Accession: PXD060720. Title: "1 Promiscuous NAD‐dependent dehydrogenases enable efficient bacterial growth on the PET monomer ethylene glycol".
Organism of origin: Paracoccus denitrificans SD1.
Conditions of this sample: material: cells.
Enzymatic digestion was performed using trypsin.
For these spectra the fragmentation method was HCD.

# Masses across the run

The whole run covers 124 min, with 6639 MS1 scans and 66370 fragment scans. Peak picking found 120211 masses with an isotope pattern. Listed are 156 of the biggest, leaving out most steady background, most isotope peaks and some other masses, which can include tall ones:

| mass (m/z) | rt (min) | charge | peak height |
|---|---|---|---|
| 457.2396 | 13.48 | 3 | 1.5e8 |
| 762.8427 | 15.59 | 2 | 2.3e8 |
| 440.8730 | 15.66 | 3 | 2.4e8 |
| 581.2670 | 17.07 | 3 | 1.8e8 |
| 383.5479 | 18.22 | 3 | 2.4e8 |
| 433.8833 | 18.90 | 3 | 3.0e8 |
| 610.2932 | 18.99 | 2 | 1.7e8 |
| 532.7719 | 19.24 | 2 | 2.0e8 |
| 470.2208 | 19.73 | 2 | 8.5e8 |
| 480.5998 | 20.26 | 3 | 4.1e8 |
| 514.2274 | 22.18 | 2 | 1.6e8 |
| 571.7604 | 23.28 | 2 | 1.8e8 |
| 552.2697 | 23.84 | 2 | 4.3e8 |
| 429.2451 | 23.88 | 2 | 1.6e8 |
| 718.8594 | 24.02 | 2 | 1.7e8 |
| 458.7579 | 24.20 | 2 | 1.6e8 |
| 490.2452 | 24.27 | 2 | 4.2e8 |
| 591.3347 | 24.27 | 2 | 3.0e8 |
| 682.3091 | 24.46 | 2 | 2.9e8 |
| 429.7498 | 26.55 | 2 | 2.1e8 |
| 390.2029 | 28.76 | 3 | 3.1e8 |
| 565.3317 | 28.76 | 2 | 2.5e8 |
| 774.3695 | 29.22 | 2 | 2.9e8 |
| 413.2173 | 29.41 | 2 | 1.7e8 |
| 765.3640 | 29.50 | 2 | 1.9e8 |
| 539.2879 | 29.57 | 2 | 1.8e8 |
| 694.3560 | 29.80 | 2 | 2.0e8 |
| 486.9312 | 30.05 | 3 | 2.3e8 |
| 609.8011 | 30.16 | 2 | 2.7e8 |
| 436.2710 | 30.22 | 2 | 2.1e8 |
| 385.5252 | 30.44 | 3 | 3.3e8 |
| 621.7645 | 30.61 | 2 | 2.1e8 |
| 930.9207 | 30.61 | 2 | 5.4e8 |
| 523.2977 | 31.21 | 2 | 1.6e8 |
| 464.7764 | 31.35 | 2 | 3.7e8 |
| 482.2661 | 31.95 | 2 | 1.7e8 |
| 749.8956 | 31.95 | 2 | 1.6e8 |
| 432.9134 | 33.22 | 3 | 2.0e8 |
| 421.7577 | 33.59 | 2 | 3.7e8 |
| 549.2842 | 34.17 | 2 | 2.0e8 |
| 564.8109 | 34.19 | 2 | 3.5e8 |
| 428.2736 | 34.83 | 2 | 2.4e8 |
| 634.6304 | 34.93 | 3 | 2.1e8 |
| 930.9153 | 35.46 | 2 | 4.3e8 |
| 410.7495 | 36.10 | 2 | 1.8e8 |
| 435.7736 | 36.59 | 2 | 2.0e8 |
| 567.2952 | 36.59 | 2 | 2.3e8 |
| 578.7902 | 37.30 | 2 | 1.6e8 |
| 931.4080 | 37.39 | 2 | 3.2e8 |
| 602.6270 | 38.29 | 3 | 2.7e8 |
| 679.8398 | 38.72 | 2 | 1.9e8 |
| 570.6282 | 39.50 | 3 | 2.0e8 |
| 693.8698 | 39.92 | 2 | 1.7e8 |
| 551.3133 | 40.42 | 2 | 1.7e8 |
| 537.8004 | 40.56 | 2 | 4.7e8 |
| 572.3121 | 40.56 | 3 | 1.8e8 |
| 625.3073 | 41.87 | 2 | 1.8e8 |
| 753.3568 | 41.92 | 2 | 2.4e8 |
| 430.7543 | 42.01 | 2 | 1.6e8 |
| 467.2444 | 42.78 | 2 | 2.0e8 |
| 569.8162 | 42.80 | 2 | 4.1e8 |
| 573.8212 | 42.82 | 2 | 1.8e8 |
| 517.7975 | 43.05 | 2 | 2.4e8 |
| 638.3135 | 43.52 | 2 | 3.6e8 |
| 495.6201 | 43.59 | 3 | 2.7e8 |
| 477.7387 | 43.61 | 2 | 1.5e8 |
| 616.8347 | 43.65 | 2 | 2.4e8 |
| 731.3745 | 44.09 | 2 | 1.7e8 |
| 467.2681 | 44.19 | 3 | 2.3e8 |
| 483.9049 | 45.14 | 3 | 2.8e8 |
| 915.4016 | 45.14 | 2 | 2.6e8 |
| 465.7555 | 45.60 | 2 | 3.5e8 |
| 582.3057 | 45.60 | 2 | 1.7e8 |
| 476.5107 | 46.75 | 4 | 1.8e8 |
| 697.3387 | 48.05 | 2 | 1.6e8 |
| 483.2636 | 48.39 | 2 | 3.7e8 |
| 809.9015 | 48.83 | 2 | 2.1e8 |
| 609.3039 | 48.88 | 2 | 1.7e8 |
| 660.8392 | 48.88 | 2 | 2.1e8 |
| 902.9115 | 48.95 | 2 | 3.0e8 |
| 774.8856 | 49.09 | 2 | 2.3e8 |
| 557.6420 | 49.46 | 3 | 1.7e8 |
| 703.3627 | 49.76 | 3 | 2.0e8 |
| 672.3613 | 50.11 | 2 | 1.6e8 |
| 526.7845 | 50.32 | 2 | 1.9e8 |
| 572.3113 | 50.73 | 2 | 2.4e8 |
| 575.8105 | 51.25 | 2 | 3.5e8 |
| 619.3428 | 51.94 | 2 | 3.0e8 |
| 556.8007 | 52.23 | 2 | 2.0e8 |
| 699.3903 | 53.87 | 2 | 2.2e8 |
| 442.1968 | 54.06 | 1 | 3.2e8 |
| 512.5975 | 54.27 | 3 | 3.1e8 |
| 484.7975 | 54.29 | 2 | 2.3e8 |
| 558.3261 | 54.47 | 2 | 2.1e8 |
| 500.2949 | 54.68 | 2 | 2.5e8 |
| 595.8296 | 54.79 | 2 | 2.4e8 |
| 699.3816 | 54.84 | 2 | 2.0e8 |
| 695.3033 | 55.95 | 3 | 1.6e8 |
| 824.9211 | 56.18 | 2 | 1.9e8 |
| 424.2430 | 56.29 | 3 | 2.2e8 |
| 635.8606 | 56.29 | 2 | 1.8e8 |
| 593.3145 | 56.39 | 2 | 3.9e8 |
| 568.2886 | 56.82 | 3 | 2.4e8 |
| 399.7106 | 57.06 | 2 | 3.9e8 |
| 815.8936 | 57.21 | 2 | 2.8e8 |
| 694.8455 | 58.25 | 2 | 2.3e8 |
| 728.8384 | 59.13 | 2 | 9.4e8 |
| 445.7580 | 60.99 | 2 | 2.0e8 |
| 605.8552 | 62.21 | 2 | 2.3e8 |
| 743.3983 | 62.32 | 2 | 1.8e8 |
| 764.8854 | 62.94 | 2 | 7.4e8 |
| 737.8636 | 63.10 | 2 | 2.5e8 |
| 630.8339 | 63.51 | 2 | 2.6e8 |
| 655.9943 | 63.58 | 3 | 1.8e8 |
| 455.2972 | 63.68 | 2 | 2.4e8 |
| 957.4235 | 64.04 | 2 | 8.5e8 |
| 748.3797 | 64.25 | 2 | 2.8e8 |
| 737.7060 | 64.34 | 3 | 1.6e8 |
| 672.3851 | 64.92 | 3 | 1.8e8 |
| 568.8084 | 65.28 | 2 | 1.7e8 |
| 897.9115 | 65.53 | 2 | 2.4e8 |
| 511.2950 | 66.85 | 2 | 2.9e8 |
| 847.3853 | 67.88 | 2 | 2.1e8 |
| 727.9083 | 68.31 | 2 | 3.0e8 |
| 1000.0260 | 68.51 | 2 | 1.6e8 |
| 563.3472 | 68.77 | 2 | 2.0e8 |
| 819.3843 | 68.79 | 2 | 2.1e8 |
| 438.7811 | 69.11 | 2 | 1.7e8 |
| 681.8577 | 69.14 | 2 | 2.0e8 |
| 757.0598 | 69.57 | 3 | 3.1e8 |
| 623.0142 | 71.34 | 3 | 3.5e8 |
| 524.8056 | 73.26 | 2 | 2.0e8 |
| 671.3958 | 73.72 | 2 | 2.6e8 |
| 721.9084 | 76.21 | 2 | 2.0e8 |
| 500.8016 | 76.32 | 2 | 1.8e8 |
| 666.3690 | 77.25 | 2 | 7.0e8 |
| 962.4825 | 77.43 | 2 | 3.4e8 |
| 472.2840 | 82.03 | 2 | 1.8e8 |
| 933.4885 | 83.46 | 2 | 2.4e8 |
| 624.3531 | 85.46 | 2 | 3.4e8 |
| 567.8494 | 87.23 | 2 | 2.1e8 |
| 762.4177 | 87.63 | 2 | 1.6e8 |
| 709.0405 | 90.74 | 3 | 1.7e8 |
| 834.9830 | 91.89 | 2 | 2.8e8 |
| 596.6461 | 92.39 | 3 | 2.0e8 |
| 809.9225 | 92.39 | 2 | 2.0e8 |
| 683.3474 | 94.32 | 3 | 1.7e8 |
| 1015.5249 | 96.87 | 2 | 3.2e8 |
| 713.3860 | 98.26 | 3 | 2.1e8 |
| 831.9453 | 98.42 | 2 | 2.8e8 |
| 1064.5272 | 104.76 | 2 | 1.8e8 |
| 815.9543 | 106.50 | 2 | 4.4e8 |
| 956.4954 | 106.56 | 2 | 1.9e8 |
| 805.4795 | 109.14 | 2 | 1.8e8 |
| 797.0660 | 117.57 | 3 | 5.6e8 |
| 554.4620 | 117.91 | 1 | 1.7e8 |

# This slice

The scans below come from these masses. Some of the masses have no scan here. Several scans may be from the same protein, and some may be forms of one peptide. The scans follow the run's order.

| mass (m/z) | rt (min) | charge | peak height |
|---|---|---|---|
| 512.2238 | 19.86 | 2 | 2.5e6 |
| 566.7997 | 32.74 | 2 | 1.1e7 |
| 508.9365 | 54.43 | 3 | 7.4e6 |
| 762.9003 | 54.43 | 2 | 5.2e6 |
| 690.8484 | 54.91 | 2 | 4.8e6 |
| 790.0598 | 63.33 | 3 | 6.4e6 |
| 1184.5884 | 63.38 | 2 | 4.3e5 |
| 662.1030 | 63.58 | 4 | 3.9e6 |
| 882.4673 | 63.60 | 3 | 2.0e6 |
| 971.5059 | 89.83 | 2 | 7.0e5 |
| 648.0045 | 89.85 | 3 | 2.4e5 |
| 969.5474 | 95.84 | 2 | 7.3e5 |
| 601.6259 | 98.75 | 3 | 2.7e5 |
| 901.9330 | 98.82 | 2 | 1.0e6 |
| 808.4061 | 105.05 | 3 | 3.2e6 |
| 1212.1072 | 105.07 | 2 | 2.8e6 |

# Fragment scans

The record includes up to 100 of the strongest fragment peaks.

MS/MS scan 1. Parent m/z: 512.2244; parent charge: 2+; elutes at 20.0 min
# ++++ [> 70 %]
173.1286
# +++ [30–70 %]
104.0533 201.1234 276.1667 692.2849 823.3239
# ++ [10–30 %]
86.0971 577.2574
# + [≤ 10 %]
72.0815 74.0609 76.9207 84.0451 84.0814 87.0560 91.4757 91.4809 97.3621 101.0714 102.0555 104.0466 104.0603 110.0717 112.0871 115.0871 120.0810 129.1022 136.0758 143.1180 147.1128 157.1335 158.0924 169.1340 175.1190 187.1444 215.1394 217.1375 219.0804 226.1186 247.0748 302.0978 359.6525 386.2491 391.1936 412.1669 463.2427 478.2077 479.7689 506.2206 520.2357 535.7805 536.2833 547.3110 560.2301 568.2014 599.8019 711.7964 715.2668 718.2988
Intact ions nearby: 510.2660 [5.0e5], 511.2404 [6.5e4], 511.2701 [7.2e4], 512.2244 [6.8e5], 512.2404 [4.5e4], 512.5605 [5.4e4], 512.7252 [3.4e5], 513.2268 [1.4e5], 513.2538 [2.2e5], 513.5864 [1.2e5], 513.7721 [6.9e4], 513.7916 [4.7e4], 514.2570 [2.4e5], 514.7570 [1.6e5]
ID: SLMDGEDTR
Assignment confidence: 99%
From: Response regulator receiver protein (Pden_2822, A1B5W2)
Assigned peaks: 74.06 imm T | 84.05 imm E-H2O | 86.10 imm L/I | 102.06 imm E | 104.05 imm M | 112.09 imm R-NH3 | 158.09 y1-NH3 | 173.13 a2 | 175.12 y1 | 201.12 b2 | 219.08 int. MD-CO | 247.07 int. MD | 276.17 y2 | 302.10 int. DGE | 391.19 y3 | 412.17 y7^2 | 520.24 y4 | 560.23 y5-NH3 | 577.26 y5 | 692.28 y6 | 823.32 y7

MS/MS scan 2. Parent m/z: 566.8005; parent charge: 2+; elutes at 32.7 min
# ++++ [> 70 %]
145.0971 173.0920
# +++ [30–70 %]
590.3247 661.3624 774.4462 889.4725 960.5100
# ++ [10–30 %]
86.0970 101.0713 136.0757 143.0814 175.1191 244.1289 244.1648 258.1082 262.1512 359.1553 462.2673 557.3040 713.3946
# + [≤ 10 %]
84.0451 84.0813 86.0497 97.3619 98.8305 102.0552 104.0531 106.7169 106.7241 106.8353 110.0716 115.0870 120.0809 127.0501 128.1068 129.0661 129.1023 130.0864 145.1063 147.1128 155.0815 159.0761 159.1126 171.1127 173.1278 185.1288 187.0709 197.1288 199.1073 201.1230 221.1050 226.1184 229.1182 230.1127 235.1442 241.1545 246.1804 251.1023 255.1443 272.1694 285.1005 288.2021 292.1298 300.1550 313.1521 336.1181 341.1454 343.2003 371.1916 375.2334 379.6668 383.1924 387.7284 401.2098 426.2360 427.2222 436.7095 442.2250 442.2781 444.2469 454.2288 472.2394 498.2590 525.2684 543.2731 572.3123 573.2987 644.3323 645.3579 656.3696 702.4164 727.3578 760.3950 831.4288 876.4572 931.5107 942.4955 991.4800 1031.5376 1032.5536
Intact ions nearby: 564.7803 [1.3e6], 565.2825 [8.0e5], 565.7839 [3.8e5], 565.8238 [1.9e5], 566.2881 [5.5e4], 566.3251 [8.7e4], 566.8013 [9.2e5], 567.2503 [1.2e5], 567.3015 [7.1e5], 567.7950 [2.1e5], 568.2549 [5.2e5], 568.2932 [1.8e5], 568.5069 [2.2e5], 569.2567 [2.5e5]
ID: TAADLAQSISR
Assignment confidence: 99%
From: Response regulator receiver protein (Pden_2822, A1B5W2)
Assigned peaks: 84.05 imm Q-NH3 | 86.10 imm L/I | 101.07 imm Q | 115.09 int. AA-CO | 143.08 int. AA | 145.10 a2 | 155.08 b2-H2O | 159.08 int. AD-CO | 173.09 b2 | 173.13 int. SI-CO | 175.12 y1 | 185.13 int. LA | 187.07 int. AD | 201.12 int. SI | 226.12 b3-H2O | 229.12 int. DL | 244.13 b3 | 258.11 int. AAD | 262.15 y2 | 300.16 int. ADL | 341.15 b4-H2O | 359.16 b4 | 371.19 int. AADL | 375.23 y3 | 387.73 y7^2 | 444.25 a5 | 454.23 b5-H2O | 462.27 y4 | 472.24 b5 | 525.27 b6-H2O | 543.27 b6 | 572.31 y5-H2O | 573.30 y5-NH3 | 590.32 y5 | 644.33 y6-NH3 | 661.36 y6 | 774.45 y7 | 889.47 y8 | 942.50 y9-H2O | 960.51 y9 | 1031.54 y10

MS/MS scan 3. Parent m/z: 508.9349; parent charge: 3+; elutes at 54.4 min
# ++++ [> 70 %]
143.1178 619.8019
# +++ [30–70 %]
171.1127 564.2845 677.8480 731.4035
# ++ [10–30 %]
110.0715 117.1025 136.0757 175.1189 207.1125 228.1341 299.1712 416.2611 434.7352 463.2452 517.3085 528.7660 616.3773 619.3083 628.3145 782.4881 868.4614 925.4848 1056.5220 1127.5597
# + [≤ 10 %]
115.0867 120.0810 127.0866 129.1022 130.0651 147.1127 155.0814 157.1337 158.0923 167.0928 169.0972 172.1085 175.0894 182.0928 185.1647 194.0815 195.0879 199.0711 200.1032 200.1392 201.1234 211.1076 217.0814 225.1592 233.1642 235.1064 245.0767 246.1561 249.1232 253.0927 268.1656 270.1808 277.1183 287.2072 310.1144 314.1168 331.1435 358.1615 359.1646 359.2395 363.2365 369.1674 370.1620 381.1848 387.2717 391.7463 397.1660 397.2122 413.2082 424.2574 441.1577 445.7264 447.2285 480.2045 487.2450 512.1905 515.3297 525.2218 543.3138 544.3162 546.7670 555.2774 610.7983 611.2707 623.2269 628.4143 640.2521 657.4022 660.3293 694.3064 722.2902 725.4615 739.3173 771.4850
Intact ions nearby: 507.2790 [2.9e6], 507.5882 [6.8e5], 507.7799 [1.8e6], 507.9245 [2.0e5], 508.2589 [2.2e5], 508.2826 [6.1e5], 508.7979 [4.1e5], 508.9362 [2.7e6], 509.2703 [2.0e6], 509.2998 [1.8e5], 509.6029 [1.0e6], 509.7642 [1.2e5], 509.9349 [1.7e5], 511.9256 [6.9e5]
ID: GIVQAMGHDVTGIAR
Assignment confidence: 99%
From: Response regulator receiver protein (Pden_2822, A1B5W2)
Assigned peaks: 110.07 imm H | 143.12 a2 | 158.09 y1-NH3 | 167.09 int. GH-CO | 171.11 b2 | 172.11 int. QA-CO | 175.12 y1 | 195.09 int. GH | 200.10 int. QA | 200.14 int. VQ-CO | 201.12 int. VT | 228.13 int. VQ | 246.16 y2 | 253.09 int. HD | 270.18 b3 | 299.17 int. VQA | 310.11 int. GHD | 331.14 int. QAM | 359.24 y3 | 397.17 int. AMGH | 416.26 y4 | 434.74 y8^2 | 441.16 int. MGHD | 463.25 y9^2 | 517.31 y5 | 528.77 y10^2 | 555.28 b11^2 | 564.28 y11^2 | 616.38 y6 | 619.31 y12-H2O^2 | 619.80 y12-NH3^2 | 628.31 y12^2 | 677.85 y13^2 | 731.40 y7 | 868.46 y8 | 925.48 y9 | 1056.52 y10 | 1127.56 y11
Likely co-fragmented peptide: AYGPLQVIR, 2+, precursor 508.80. Ions: 235.11 b2 | 387.27 y3 | 515.33 y4 | 628.41 y5 | 725.46 y6 | 782.49 y7

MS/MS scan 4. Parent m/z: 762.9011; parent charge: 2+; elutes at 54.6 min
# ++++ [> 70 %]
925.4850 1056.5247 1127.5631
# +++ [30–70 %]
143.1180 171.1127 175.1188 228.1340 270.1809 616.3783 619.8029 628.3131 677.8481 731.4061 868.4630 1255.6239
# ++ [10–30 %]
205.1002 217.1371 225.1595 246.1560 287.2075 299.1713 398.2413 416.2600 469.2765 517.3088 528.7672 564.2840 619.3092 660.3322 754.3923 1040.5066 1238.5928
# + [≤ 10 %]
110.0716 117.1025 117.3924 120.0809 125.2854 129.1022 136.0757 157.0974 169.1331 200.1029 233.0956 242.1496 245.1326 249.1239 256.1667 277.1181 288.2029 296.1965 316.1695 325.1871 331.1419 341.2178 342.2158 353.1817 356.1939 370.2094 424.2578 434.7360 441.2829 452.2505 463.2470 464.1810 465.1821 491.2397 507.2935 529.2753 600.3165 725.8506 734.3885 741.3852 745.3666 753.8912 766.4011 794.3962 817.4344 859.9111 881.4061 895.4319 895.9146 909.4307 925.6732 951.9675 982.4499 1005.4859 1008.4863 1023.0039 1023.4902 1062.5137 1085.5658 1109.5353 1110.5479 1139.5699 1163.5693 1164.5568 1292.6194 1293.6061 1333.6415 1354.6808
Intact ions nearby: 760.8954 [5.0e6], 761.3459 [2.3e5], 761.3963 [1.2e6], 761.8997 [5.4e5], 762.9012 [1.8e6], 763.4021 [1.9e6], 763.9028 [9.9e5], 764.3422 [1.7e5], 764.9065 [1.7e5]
Same neutral mass as scan 3, in a different charge state and at about the same time. Shared peaks include scan 3's y9, y9^2, y10, y10^2, y11, y11^2, y12^2 and y13^2.
ID: GIVQAMGHDVTGIAR
Assignment confidence: 99%
From: Response regulator receiver protein (Pden_2822, A1B5W2)
Assigned peaks: 110.07 imm H | 143.12 a2 | 171.11 b2 | 175.12 y1 | 200.10 int. QA | 228.13 int. VQ | 242.15 int. GIA | 246.16 y2 | 270.18 b3 | 299.17 int. VQA | 331.14 int. QAM | 341.22 int. IVQ | 342.22 y3-NH3 | 398.24 b4 | 416.26 y4 | 434.74 y8^2 | 441.28 a5 | 452.25 b5-NH3 | 463.25 y9^2 | 469.28 b5 | 517.31 y5 | 528.77 y10^2 | 564.28 y11^2 | 600.32 b6 | 616.38 y6 | 619.31 y12-H2O^2 | 619.80 y12-NH3^2 | 628.31 y12^2 | 677.85 y13^2 | 731.41 y7 | 734.39 y14^2 | 753.89 precursor-H2O^2 | 754.39 precursor-NH3^2 | 766.40 a8 | 794.40 b8 | 868.46 y8 | 909.43 b9 | 925.49 y9 | 1008.49 b10 | 1056.52 y10 | 1109.54 b11 | 1127.56 y11 | 1238.59 y12-NH3 | 1255.62 y12 | 1354.68 y13
Likely co-fragmented peptide: IMAALAAANEGHVTSYGGDAITR, 3+, precursor 763.71. Ions: 245.13 b2 | 316.17 b3 | 1040.51 y10 | 1139.57 y11 | 1333.64 y13

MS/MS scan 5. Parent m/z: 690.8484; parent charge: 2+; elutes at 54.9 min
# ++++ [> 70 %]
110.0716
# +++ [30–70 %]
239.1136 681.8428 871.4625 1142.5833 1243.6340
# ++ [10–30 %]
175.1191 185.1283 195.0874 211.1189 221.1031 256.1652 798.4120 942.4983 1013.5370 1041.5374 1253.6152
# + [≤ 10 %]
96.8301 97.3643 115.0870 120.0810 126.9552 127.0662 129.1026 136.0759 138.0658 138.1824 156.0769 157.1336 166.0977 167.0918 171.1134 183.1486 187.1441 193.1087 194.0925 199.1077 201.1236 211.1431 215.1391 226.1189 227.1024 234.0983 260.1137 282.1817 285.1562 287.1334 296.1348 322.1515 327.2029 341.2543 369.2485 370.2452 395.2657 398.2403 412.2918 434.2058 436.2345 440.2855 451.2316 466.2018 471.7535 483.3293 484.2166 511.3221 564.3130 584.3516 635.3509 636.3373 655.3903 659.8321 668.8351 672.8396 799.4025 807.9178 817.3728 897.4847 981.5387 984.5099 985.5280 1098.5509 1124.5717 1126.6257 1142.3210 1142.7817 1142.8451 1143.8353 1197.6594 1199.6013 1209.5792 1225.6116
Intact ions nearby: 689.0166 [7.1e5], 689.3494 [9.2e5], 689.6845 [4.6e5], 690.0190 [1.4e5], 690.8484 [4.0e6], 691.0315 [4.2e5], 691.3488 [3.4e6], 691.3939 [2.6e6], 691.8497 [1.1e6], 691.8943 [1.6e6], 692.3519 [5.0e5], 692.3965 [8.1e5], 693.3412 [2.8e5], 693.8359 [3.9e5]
ID: unknown

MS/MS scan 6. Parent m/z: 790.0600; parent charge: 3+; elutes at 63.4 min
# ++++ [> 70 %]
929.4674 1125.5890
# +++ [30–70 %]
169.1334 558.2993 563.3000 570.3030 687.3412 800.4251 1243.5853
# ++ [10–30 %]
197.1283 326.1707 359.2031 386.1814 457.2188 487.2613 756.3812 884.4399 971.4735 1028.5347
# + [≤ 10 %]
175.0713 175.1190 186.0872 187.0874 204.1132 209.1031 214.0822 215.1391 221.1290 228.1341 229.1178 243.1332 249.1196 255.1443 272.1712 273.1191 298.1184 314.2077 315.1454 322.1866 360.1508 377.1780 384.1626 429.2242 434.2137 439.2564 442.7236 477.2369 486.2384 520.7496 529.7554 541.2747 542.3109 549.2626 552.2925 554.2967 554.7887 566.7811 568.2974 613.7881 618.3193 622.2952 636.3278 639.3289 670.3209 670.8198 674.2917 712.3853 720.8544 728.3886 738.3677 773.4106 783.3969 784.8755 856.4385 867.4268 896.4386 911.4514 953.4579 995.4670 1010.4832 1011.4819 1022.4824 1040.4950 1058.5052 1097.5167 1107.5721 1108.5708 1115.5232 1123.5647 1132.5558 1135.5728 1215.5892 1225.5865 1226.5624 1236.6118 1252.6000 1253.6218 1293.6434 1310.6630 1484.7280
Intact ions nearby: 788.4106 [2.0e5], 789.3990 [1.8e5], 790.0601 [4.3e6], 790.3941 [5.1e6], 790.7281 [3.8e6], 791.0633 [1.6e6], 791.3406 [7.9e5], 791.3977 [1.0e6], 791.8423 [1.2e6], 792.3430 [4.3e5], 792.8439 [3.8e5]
ID: TFHAIWQSSGQPVELEAQSPR
Assignment confidence: 99%
From: Response regulator receiver protein (Pden_2822, A1B5W2)
Assigned peaks: 169.13 int. PV-CO | 175.07 int. SS | 175.12 y1 | 186.09 int. GQ | 197.13 int. PV | 209.10 int. HA | 215.14 int. EL-CO | 221.13 a2 | 229.12 int. VE | 243.13 int. EL | 249.12 b2 | 255.14 y2-NH3 | 272.17 y2 | 273.12 int. SGQ | 315.15 int. WQ | 322.19 int. HAI | 326.17 int. PVE | 359.20 y3 | 360.15 int. QSSG | 386.18 b3 | 429.22 a4 | 434.21 b7-NH3^2 | 439.26 int. PVEL | 442.72 b7^2 | 457.22 b4 | 477.24 b8-H2O^2 | 486.24 b8^2 | 487.26 y4 | 520.75 b9-H2O^2 | 529.76 b9^2 | 541.27 y5-NH3 | 542.31 a5 | 549.26 b10-H2O^2 | 552.29 b5-H2O | 554.30 y10-H2O^2 | 554.79 y10-NH3^2 | 558.30 y5 | 563.30 y10^2 | 568.30 int. PVELE | 570.30 b5 | 613.79 b11-NH3^2 | 618.32 y11-H2O^2 | 622.30 b11^2 | 670.32 y6-NH3 | 670.82 b12^2 | 687.34 y6 | 728.39 a6 | 738.37 b6-H2O | 756.38 b6 | 783.40 y7-NH3 | 784.88 b14^2 | 800.43 y7 | 884.44 b7 | 911.45 y8-H2O | 929.47 y8 | 953.46 b8-H2O | 971.47 b8 | 1028.53 y9 | 1040.50 b9-H2O | 1058.51 b9 | 1107.57 y10-H2O | 1108.57 y10-NH3 | 1115.52 b10 | 1125.59 y10 | 1215.59 a11 | 1226.56 b11-NH3 | 1236.61 y11-NH3 | 1243.59 b11 | 1293.64 y12-NH3 | 1310.66 y12 | 1484.73 y14

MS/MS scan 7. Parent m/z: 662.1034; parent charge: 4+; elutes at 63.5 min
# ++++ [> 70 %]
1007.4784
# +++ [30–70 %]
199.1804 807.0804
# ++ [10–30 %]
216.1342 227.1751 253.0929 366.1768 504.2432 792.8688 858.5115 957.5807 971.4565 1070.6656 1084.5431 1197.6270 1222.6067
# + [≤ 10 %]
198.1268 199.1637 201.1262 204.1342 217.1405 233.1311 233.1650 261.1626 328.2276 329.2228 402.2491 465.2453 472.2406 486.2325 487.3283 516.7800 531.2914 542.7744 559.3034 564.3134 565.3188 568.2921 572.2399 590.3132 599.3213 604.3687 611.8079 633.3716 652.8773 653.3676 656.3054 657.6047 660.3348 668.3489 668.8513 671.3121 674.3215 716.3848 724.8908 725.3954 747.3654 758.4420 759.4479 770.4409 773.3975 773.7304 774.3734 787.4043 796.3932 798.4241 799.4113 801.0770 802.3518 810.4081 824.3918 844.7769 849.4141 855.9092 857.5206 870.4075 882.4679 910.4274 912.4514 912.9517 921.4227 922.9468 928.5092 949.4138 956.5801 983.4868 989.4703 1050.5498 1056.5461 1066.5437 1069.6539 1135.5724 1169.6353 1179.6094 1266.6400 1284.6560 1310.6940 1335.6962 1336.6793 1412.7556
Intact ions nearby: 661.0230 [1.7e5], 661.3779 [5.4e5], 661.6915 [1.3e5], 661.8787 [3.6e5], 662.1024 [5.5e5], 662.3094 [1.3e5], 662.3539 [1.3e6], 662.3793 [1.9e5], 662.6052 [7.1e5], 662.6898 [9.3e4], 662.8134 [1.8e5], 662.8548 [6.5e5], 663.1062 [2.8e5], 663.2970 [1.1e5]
ID: LLTGDRPEPAFLISKPYSEEQVR
Assignment confidence: 99%
From: Response regulator receiver protein (Pden_2822, A1B5W2)
Assigned peaks: 199.18 a2 | 216.13 int. SK | 227.18 b2 | 328.23 b3 | 402.25 y3 | 504.24 y8^2 | 516.78 b10-H2O^2 | 531.29 y4 | 568.29 y9^2 | 590.31 b11-H2O^2 | 599.32 b11^2 | 611.81 y10^2 | 657.60 precursor-H2O^4 | 660.33 y5 | 668.35 y11^2 | 668.85 y11^2 M+1 | 716.38 y12-NH3^2 | 724.89 y12^2 | 725.40 y12^2 M+1 | 747.37 y6 | 773.40 y20^3 | 773.73 y20^3 M+1 | 798.42 y13^2 | 807.08 y21^3 | 844.78 y22^3 | 882.47 b8 | 910.43 y7 | 989.47 y8-H2O | 1007.48 y8 | 1050.55 b10 | 1135.57 y9 | 1169.64 a11 | 1179.61 b11-H2O | 1197.63 b11 | 1222.61 y10 | 1335.70 y11

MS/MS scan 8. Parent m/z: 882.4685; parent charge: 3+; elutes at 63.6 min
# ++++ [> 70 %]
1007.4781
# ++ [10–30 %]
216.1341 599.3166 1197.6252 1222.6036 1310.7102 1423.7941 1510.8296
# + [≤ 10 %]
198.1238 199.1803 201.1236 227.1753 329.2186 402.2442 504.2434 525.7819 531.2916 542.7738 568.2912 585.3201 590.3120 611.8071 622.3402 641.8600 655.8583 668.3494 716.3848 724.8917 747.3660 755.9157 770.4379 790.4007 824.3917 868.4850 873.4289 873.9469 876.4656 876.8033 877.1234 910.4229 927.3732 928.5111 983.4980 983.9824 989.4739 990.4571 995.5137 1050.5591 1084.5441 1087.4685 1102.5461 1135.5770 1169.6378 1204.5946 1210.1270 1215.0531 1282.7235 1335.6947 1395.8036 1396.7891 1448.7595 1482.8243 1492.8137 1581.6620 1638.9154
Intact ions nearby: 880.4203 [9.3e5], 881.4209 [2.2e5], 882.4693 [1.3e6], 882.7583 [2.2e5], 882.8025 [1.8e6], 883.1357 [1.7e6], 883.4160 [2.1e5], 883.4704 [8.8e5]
Same neutral mass as scan 7, in a different charge state and at about the same time. The peaks in common include that scan's y8^2, y9, y9^2, y10, y10^2, y11, y11^2 and y12^2.
ID: LLTGDRPEPAFLISKPYSEEQVR
Assignment confidence: 99%
From: Response regulator receiver protein (Pden_2822, A1B5W2)
Assigned peaks: 198.12 int. SK-H2O | 199.18 a2 | 201.12 int. IS | 216.13 int. SK | 227.18 b2 | 329.22 int. ISK | 402.24 y3 | 504.24 y8^2 | 525.78 b10^2 | 531.29 y4 | 568.29 y9^2 | 590.31 b11-H2O^2 | 599.32 b11^2 | 611.81 y10^2 | 655.86 b12^2 | 668.35 y11^2 | 716.38 y12-NH3^2 | 724.89 y12^2 | 747.37 y6 | 755.92 b14^2 | 868.49 b16^2 | 876.47 precursor-H2O^3 | 876.80 precursor-H2O^3 M+1 | 910.42 y7 | 989.47 y8-H2O | 990.46 y8-NH3 | 995.51 y17^2 | 1007.48 y8 | 1050.56 b10 | 1135.58 y9 | 1169.64 a11 | 1197.63 b11 | 1204.59 y10-H2O | 1210.13 y21^2 | 1222.60 y10 | 1282.72 a12 | 1310.71 b12 | 1335.69 y11 | 1395.80 a13 | 1423.79 b13 | 1482.82 a14 | 1492.81 b14-H2O | 1510.83 b14 | 1638.92 b15

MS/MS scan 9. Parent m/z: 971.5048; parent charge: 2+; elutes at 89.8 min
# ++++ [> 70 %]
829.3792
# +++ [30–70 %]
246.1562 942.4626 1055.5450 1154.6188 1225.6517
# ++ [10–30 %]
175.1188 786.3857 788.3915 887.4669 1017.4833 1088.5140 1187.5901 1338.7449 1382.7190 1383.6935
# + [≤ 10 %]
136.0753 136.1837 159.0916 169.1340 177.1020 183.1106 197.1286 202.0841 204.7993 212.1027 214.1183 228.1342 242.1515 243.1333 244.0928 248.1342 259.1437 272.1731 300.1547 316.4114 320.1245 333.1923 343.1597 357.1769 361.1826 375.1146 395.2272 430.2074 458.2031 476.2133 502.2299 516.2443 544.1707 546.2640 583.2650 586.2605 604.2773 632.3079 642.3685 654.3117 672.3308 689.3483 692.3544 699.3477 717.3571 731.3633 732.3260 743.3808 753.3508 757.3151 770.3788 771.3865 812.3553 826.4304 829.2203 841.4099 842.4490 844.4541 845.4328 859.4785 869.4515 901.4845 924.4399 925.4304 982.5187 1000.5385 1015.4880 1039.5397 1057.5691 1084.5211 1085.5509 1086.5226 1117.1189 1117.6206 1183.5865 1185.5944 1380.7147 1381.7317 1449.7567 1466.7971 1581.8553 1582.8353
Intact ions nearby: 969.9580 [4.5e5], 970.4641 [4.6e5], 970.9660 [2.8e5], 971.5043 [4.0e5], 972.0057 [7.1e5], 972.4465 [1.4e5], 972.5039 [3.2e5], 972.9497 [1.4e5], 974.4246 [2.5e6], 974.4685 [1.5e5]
ID: GVGFDQLAVILPGENADAR
Assignment confidence: 99%
From: Diaminopimelate epimerase (dapF, A1AZ15)
Assigned peaks: 175.12 y1 | 214.12 b3 | 242.15 int. QL | 244.09 int. DQ | 246.16 y2 | 320.12 int. GFD | 333.19 a4 | 357.18 int. DQL | 361.18 b4 | 458.20 b5-H2O | 476.21 b5 | 546.26 y5 | 586.26 b6-H2O | 604.28 b6 | 699.35 b7-H2O | 717.36 b7 | 732.33 y7 | 770.38 b8-H2O | 788.39 b8 | 812.36 y8-NH3 | 829.38 y8 | 869.45 b9-H2O | 887.47 b9 | 925.43 y9-NH3 | 942.46 y9 | 1000.54 b10 | 1055.55 y10 | 1154.62 y11 | 1225.65 y12 | 1338.74 y13 | 1449.76 y14-NH3 | 1466.80 y14

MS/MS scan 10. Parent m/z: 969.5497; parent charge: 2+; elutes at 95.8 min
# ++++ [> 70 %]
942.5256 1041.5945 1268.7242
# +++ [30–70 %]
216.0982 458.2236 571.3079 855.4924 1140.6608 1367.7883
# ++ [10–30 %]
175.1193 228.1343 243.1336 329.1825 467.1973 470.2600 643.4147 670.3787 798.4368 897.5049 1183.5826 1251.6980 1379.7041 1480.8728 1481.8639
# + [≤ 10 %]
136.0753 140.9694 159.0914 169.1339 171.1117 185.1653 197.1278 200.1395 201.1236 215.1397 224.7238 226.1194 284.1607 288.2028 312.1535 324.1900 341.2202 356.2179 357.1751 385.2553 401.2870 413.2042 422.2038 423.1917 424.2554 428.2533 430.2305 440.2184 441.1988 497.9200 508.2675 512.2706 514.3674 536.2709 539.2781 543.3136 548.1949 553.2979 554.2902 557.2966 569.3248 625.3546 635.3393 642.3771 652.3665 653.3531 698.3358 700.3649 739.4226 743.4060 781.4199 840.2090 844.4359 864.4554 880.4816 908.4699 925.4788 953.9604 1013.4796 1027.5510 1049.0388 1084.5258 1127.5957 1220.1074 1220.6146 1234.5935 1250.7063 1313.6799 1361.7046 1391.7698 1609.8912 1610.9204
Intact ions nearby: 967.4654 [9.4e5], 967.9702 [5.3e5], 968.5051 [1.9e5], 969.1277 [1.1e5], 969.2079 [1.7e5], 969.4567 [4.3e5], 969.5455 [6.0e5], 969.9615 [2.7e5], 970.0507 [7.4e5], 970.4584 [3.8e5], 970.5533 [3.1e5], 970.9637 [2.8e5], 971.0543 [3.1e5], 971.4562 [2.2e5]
ID: TNIELVQVVSPDEIILR
Assignment confidence: 99%
From: Diaminopimelate epimerase (dapF, A1AZ15)
Assigned peaks: 175.12 y1 | 200.14 int. NI-CO | 215.14 int. IE-CO | 216.10 b2 | 228.13 int. NI | 243.13 int. IE | 284.16 int. VSP | 288.20 y2 | 312.15 b3-NH3 | 329.18 b3 | 341.22 int. LVQ | 356.22 int. IEL | 357.18 int. NIE | 401.29 y3 | 430.23 a4 | 440.22 b4-H2O | 441.20 b4-NH3 | 458.22 b4 | 470.26 int. NIEL | 514.37 y4 | 543.31 a5 | 553.30 b5-H2O | 571.31 b5 | 643.41 y5 | 652.37 b6-H2O | 653.35 b6-NH3 | 670.38 b6 | 798.44 b7 | 855.49 y7 | 880.48 b8-NH3 | 897.50 b8 | 942.53 y8 | 1041.59 y9 | 1140.66 y10 | 1250.71 y11-H2O | 1251.70 y11-NH3 | 1268.72 y11 | 1367.79 y12 | 1480.87 y13 | 1481.86 y13 M+1

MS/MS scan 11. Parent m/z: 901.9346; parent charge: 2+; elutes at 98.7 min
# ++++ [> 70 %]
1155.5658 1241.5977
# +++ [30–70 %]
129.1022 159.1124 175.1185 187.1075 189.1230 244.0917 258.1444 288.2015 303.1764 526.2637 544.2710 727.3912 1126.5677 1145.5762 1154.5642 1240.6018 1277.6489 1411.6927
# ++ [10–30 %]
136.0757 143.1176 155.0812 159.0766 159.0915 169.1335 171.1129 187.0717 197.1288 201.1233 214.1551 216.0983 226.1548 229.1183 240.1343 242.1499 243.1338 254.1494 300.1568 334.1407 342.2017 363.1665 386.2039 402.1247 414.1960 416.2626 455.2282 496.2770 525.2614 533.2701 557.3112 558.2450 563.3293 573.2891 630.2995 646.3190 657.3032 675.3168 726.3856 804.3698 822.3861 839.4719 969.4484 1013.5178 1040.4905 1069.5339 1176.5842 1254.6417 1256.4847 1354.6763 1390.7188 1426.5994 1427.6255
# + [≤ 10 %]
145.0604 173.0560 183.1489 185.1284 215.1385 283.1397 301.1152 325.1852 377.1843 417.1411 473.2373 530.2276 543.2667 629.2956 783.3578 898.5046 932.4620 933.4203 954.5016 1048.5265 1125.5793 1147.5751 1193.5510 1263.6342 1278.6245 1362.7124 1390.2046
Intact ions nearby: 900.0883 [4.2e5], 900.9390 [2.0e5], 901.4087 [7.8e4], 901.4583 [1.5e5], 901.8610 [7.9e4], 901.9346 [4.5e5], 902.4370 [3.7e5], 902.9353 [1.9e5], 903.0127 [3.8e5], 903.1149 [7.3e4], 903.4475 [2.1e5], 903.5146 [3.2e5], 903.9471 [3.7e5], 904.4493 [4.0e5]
ID: SAVSQAMFFASTEGLSVA
Assignment confidence: 98%
From: Response regulator receiver protein (Pden_2822, A1B5W2)
Assigned peaks: 159.08 b2 | 171.11 y2-H2O | 189.12 y2 | 240.13 b3-H2O | 258.14 b3 | 455.23 b5-H2O | 473.24 b5 | 526.26 b6-H2O | 544.27 b6 | 657.30 b7-H2O | 675.32 b7 | 804.37 b8-H2O | 822.39 b8 | 969.45 b9 | 1040.49 b10 | 1241.60 y12-H2O

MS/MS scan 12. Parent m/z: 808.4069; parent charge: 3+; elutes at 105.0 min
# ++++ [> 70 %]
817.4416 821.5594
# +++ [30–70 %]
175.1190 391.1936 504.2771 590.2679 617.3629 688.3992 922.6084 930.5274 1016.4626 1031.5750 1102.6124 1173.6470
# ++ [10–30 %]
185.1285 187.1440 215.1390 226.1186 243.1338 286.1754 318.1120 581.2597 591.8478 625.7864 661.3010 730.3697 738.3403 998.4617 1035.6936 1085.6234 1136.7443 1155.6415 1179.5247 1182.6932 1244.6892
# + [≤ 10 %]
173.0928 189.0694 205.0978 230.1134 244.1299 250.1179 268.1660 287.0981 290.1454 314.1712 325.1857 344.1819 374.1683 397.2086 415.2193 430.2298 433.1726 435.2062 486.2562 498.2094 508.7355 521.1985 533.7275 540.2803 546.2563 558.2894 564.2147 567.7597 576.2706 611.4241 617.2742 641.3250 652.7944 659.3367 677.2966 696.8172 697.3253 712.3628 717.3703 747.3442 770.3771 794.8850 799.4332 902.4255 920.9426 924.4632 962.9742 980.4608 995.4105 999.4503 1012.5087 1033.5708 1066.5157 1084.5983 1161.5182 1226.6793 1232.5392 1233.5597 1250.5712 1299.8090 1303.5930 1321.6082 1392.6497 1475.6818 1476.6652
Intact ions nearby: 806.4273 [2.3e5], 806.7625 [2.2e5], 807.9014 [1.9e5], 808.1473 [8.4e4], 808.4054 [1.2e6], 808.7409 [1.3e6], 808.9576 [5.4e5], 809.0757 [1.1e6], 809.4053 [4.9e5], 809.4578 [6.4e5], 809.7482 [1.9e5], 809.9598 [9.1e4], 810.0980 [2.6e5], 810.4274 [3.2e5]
ID: ALTGSQTAGDNYAAATLEAILTDR
Assignment confidence: 99%
From: Response regulator receiver protein (Pden_2822, A1B5W2)
Assigned peaks: 173.09 int. TA | 175.12 y1 | 185.13 b2 | 187.14 int. LT-CO | 215.14 int. LT | 230.11 int. QT | 243.13 int. LE | 244.13 y4-NH3^2 | 268.17 b3-H2O | 286.18 b3 | 287.10 int. GDN | 290.15 y2 | 314.17 int. LEA | 325.19 b4-H2O | 344.18 int. TLE | 374.17 y3-NH3 | 391.19 y3 | 415.22 int. ATLE | 430.23 b5 | 504.28 y4 | 540.28 b6-H2O | 558.29 b6 | 617.36 y5 | 641.33 b7-H2O | 659.34 b7 | 688.40 y6 | 712.36 b8-H2O | 730.37 b8 | 799.43 y7-H2O | 817.44 y7 | 902.43 b10 | 924.46 y18-H2O^2 | 930.53 y8 | 998.46 b11-H2O | 1016.46 b11 | 1031.58 y9 | 1084.60 y10-H2O | 1102.61 y10 | 1155.64 y11-H2O | 1161.52 b12-H2O | 1173.65 y11 | 1179.52 b12 | 1226.68 y12-H2O | 1244.69 y12 | 1250.57 b13 | 1303.59 b14-H2O | 1321.61 b14 | 1392.65 b15 | 1475.68 b16-H2O | 1476.67 b16-NH3

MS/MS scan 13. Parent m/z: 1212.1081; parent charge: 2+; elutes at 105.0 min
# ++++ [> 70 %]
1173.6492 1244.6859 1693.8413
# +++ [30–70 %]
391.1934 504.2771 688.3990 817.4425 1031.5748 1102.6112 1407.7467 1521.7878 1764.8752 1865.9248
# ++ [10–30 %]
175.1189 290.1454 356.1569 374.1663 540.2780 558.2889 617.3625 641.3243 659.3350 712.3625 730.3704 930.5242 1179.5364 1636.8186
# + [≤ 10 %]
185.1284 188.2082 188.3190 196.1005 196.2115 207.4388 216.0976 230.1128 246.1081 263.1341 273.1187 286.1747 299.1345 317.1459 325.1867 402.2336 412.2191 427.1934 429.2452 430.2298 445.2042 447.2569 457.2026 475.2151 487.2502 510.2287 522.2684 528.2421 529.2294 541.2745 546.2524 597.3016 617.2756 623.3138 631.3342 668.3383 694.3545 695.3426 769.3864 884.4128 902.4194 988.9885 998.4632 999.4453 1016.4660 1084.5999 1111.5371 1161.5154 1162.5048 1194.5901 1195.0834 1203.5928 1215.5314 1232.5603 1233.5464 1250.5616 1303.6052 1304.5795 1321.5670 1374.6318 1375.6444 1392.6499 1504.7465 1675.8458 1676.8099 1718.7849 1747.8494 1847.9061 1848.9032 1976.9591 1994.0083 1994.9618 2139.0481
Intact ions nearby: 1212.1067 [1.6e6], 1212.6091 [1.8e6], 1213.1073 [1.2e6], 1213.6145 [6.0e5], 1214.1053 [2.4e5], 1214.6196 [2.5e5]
Same neutral mass as scan 12, at another charge and at about the same time. Recurring here: that scan's y5, y6, y7, y8, y9, y10, y11 and y12.
ID: ALTGSQTAGDNYAAATLEAILTDR
Assignment confidence: 99%
From: Response regulator receiver protein (Pden_2822, A1B5W2)
Assigned peaks: 175.12 y1 | 185.13 b2 | 216.10 int. SQ | 230.11 int. QT | 246.11 int. TGS | 273.12 y2-NH3 | 286.17 b3 | 290.15 y2 | 299.13 int. SQT-H2O | 317.15 int. SQT | 325.19 b4-H2O | 374.17 y3-NH3 | 391.19 y3 | 402.23 a5 | 412.22 b5-H2O | 430.23 b5 | 487.25 y4-NH3 | 504.28 y4 | 540.28 b6-H2O | 558.29 b6 | 617.36 y5 | 641.32 b7-H2O | 659.34 b7 | 688.40 y6 | 712.36 b8-H2O | 730.37 b8 | 769.39 b9-H2O | 817.44 y7 | 884.41 b10-H2O | 902.42 b10 | 930.52 y8 | 988.99 y19-NH3^2 | 998.46 b11-H2O | 999.45 b11-NH3 | 1016.47 b11 | 1031.57 y9 | 1084.60 y10-H2O | 1102.61 y10 | 1111.54 y22-NH3^2 | 1161.52 b12-H2O | 1162.50 b12-NH3 | 1173.65 y11 | 1179.54 b12 | 1203.59 precursor-NH3^2 | 1232.56 b13-H2O | 1233.55 b13-NH3 | 1244.69 y12 | 1250.56 b13 | 1304.58 b14-NH3 | 1374.63 b15-H2O | 1375.64 b15-H2O M+1 | 1392.65 b15 | 1407.75 y13 | 1521.79 y14 | 1636.82 y15 | 1676.81 y16-NH3 | 1693.84 y16 | 1718.78 b18-NH3 | 1747.85 y17-NH3 | 1764.88 y17 | 1847.91 y18-H2O | 1848.90 y18-NH3 | 1865.92 y18 | 1976.96 y19-NH3

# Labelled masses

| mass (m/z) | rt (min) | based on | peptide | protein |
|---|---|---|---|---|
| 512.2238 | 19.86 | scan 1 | SLMDGEDTR | Response regulator receiver protein (A1B5W2) |
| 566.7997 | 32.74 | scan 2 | TAADLAQSISR | Response regulator receiver protein (A1B5W2) |
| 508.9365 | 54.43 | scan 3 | GIVQAMGHDVTGIAR | Response regulator receiver protein (A1B5W2) |
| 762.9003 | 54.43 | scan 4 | GIVQAMGHDVTGIAR | Response regulator receiver protein (A1B5W2) |
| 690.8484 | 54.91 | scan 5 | unknown | - |
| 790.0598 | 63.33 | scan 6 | TFHAIWQSSGQPVELEAQSPR | Response regulator receiver protein (A1B5W2) |
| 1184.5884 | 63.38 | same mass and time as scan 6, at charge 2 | TFHAIWQSSGQPVELEAQSPR | Response regulator receiver protein (A1B5W2) |
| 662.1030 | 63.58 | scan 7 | LLTGDRPEPAFLISKPYSEEQVR | Response regulator receiver protein (A1B5W2) |
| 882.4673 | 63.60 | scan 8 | LLTGDRPEPAFLISKPYSEEQVR | Response regulator receiver protein (A1B5W2) |
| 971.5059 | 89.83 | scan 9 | GVGFDQLAVILPGENADAR | dapF |
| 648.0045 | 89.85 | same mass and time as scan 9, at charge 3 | GVGFDQLAVILPGENADAR | dapF |
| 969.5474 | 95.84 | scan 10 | TNIELVQVVSPDEIILR | dapF |
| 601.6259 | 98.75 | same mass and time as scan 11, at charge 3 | SAVSQAMFFASTEGLSVA | Response regulator receiver protein (A1B5W2) |
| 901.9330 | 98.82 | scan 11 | SAVSQAMFFASTEGLSVA | Response regulator receiver protein (A1B5W2) |
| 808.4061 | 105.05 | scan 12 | ALTGSQTAGDNYAAATLEAILTDR | Response regulator receiver protein (A1B5W2) |
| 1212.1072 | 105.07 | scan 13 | ALTGSQTAGDNYAAATLEAILTDR | Response regulator receiver protein (A1B5W2) |

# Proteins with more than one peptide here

- Scans 1, 2, 3, 4, 6, 7, 8, 11, 12 and 13: 7 peptides of Response regulator receiver protein (Pden_2822, A1B5W2). These scans cover residues 2-12, 23-55, 61-81, 158-172 and 227-267 of its 267 residues.
- Scans 9 and 10: 2 peptides of Diaminopimelate epimerase (dapF, A1AZ15). These scans cover residues 51-69 and 192-208 of its 275 residues.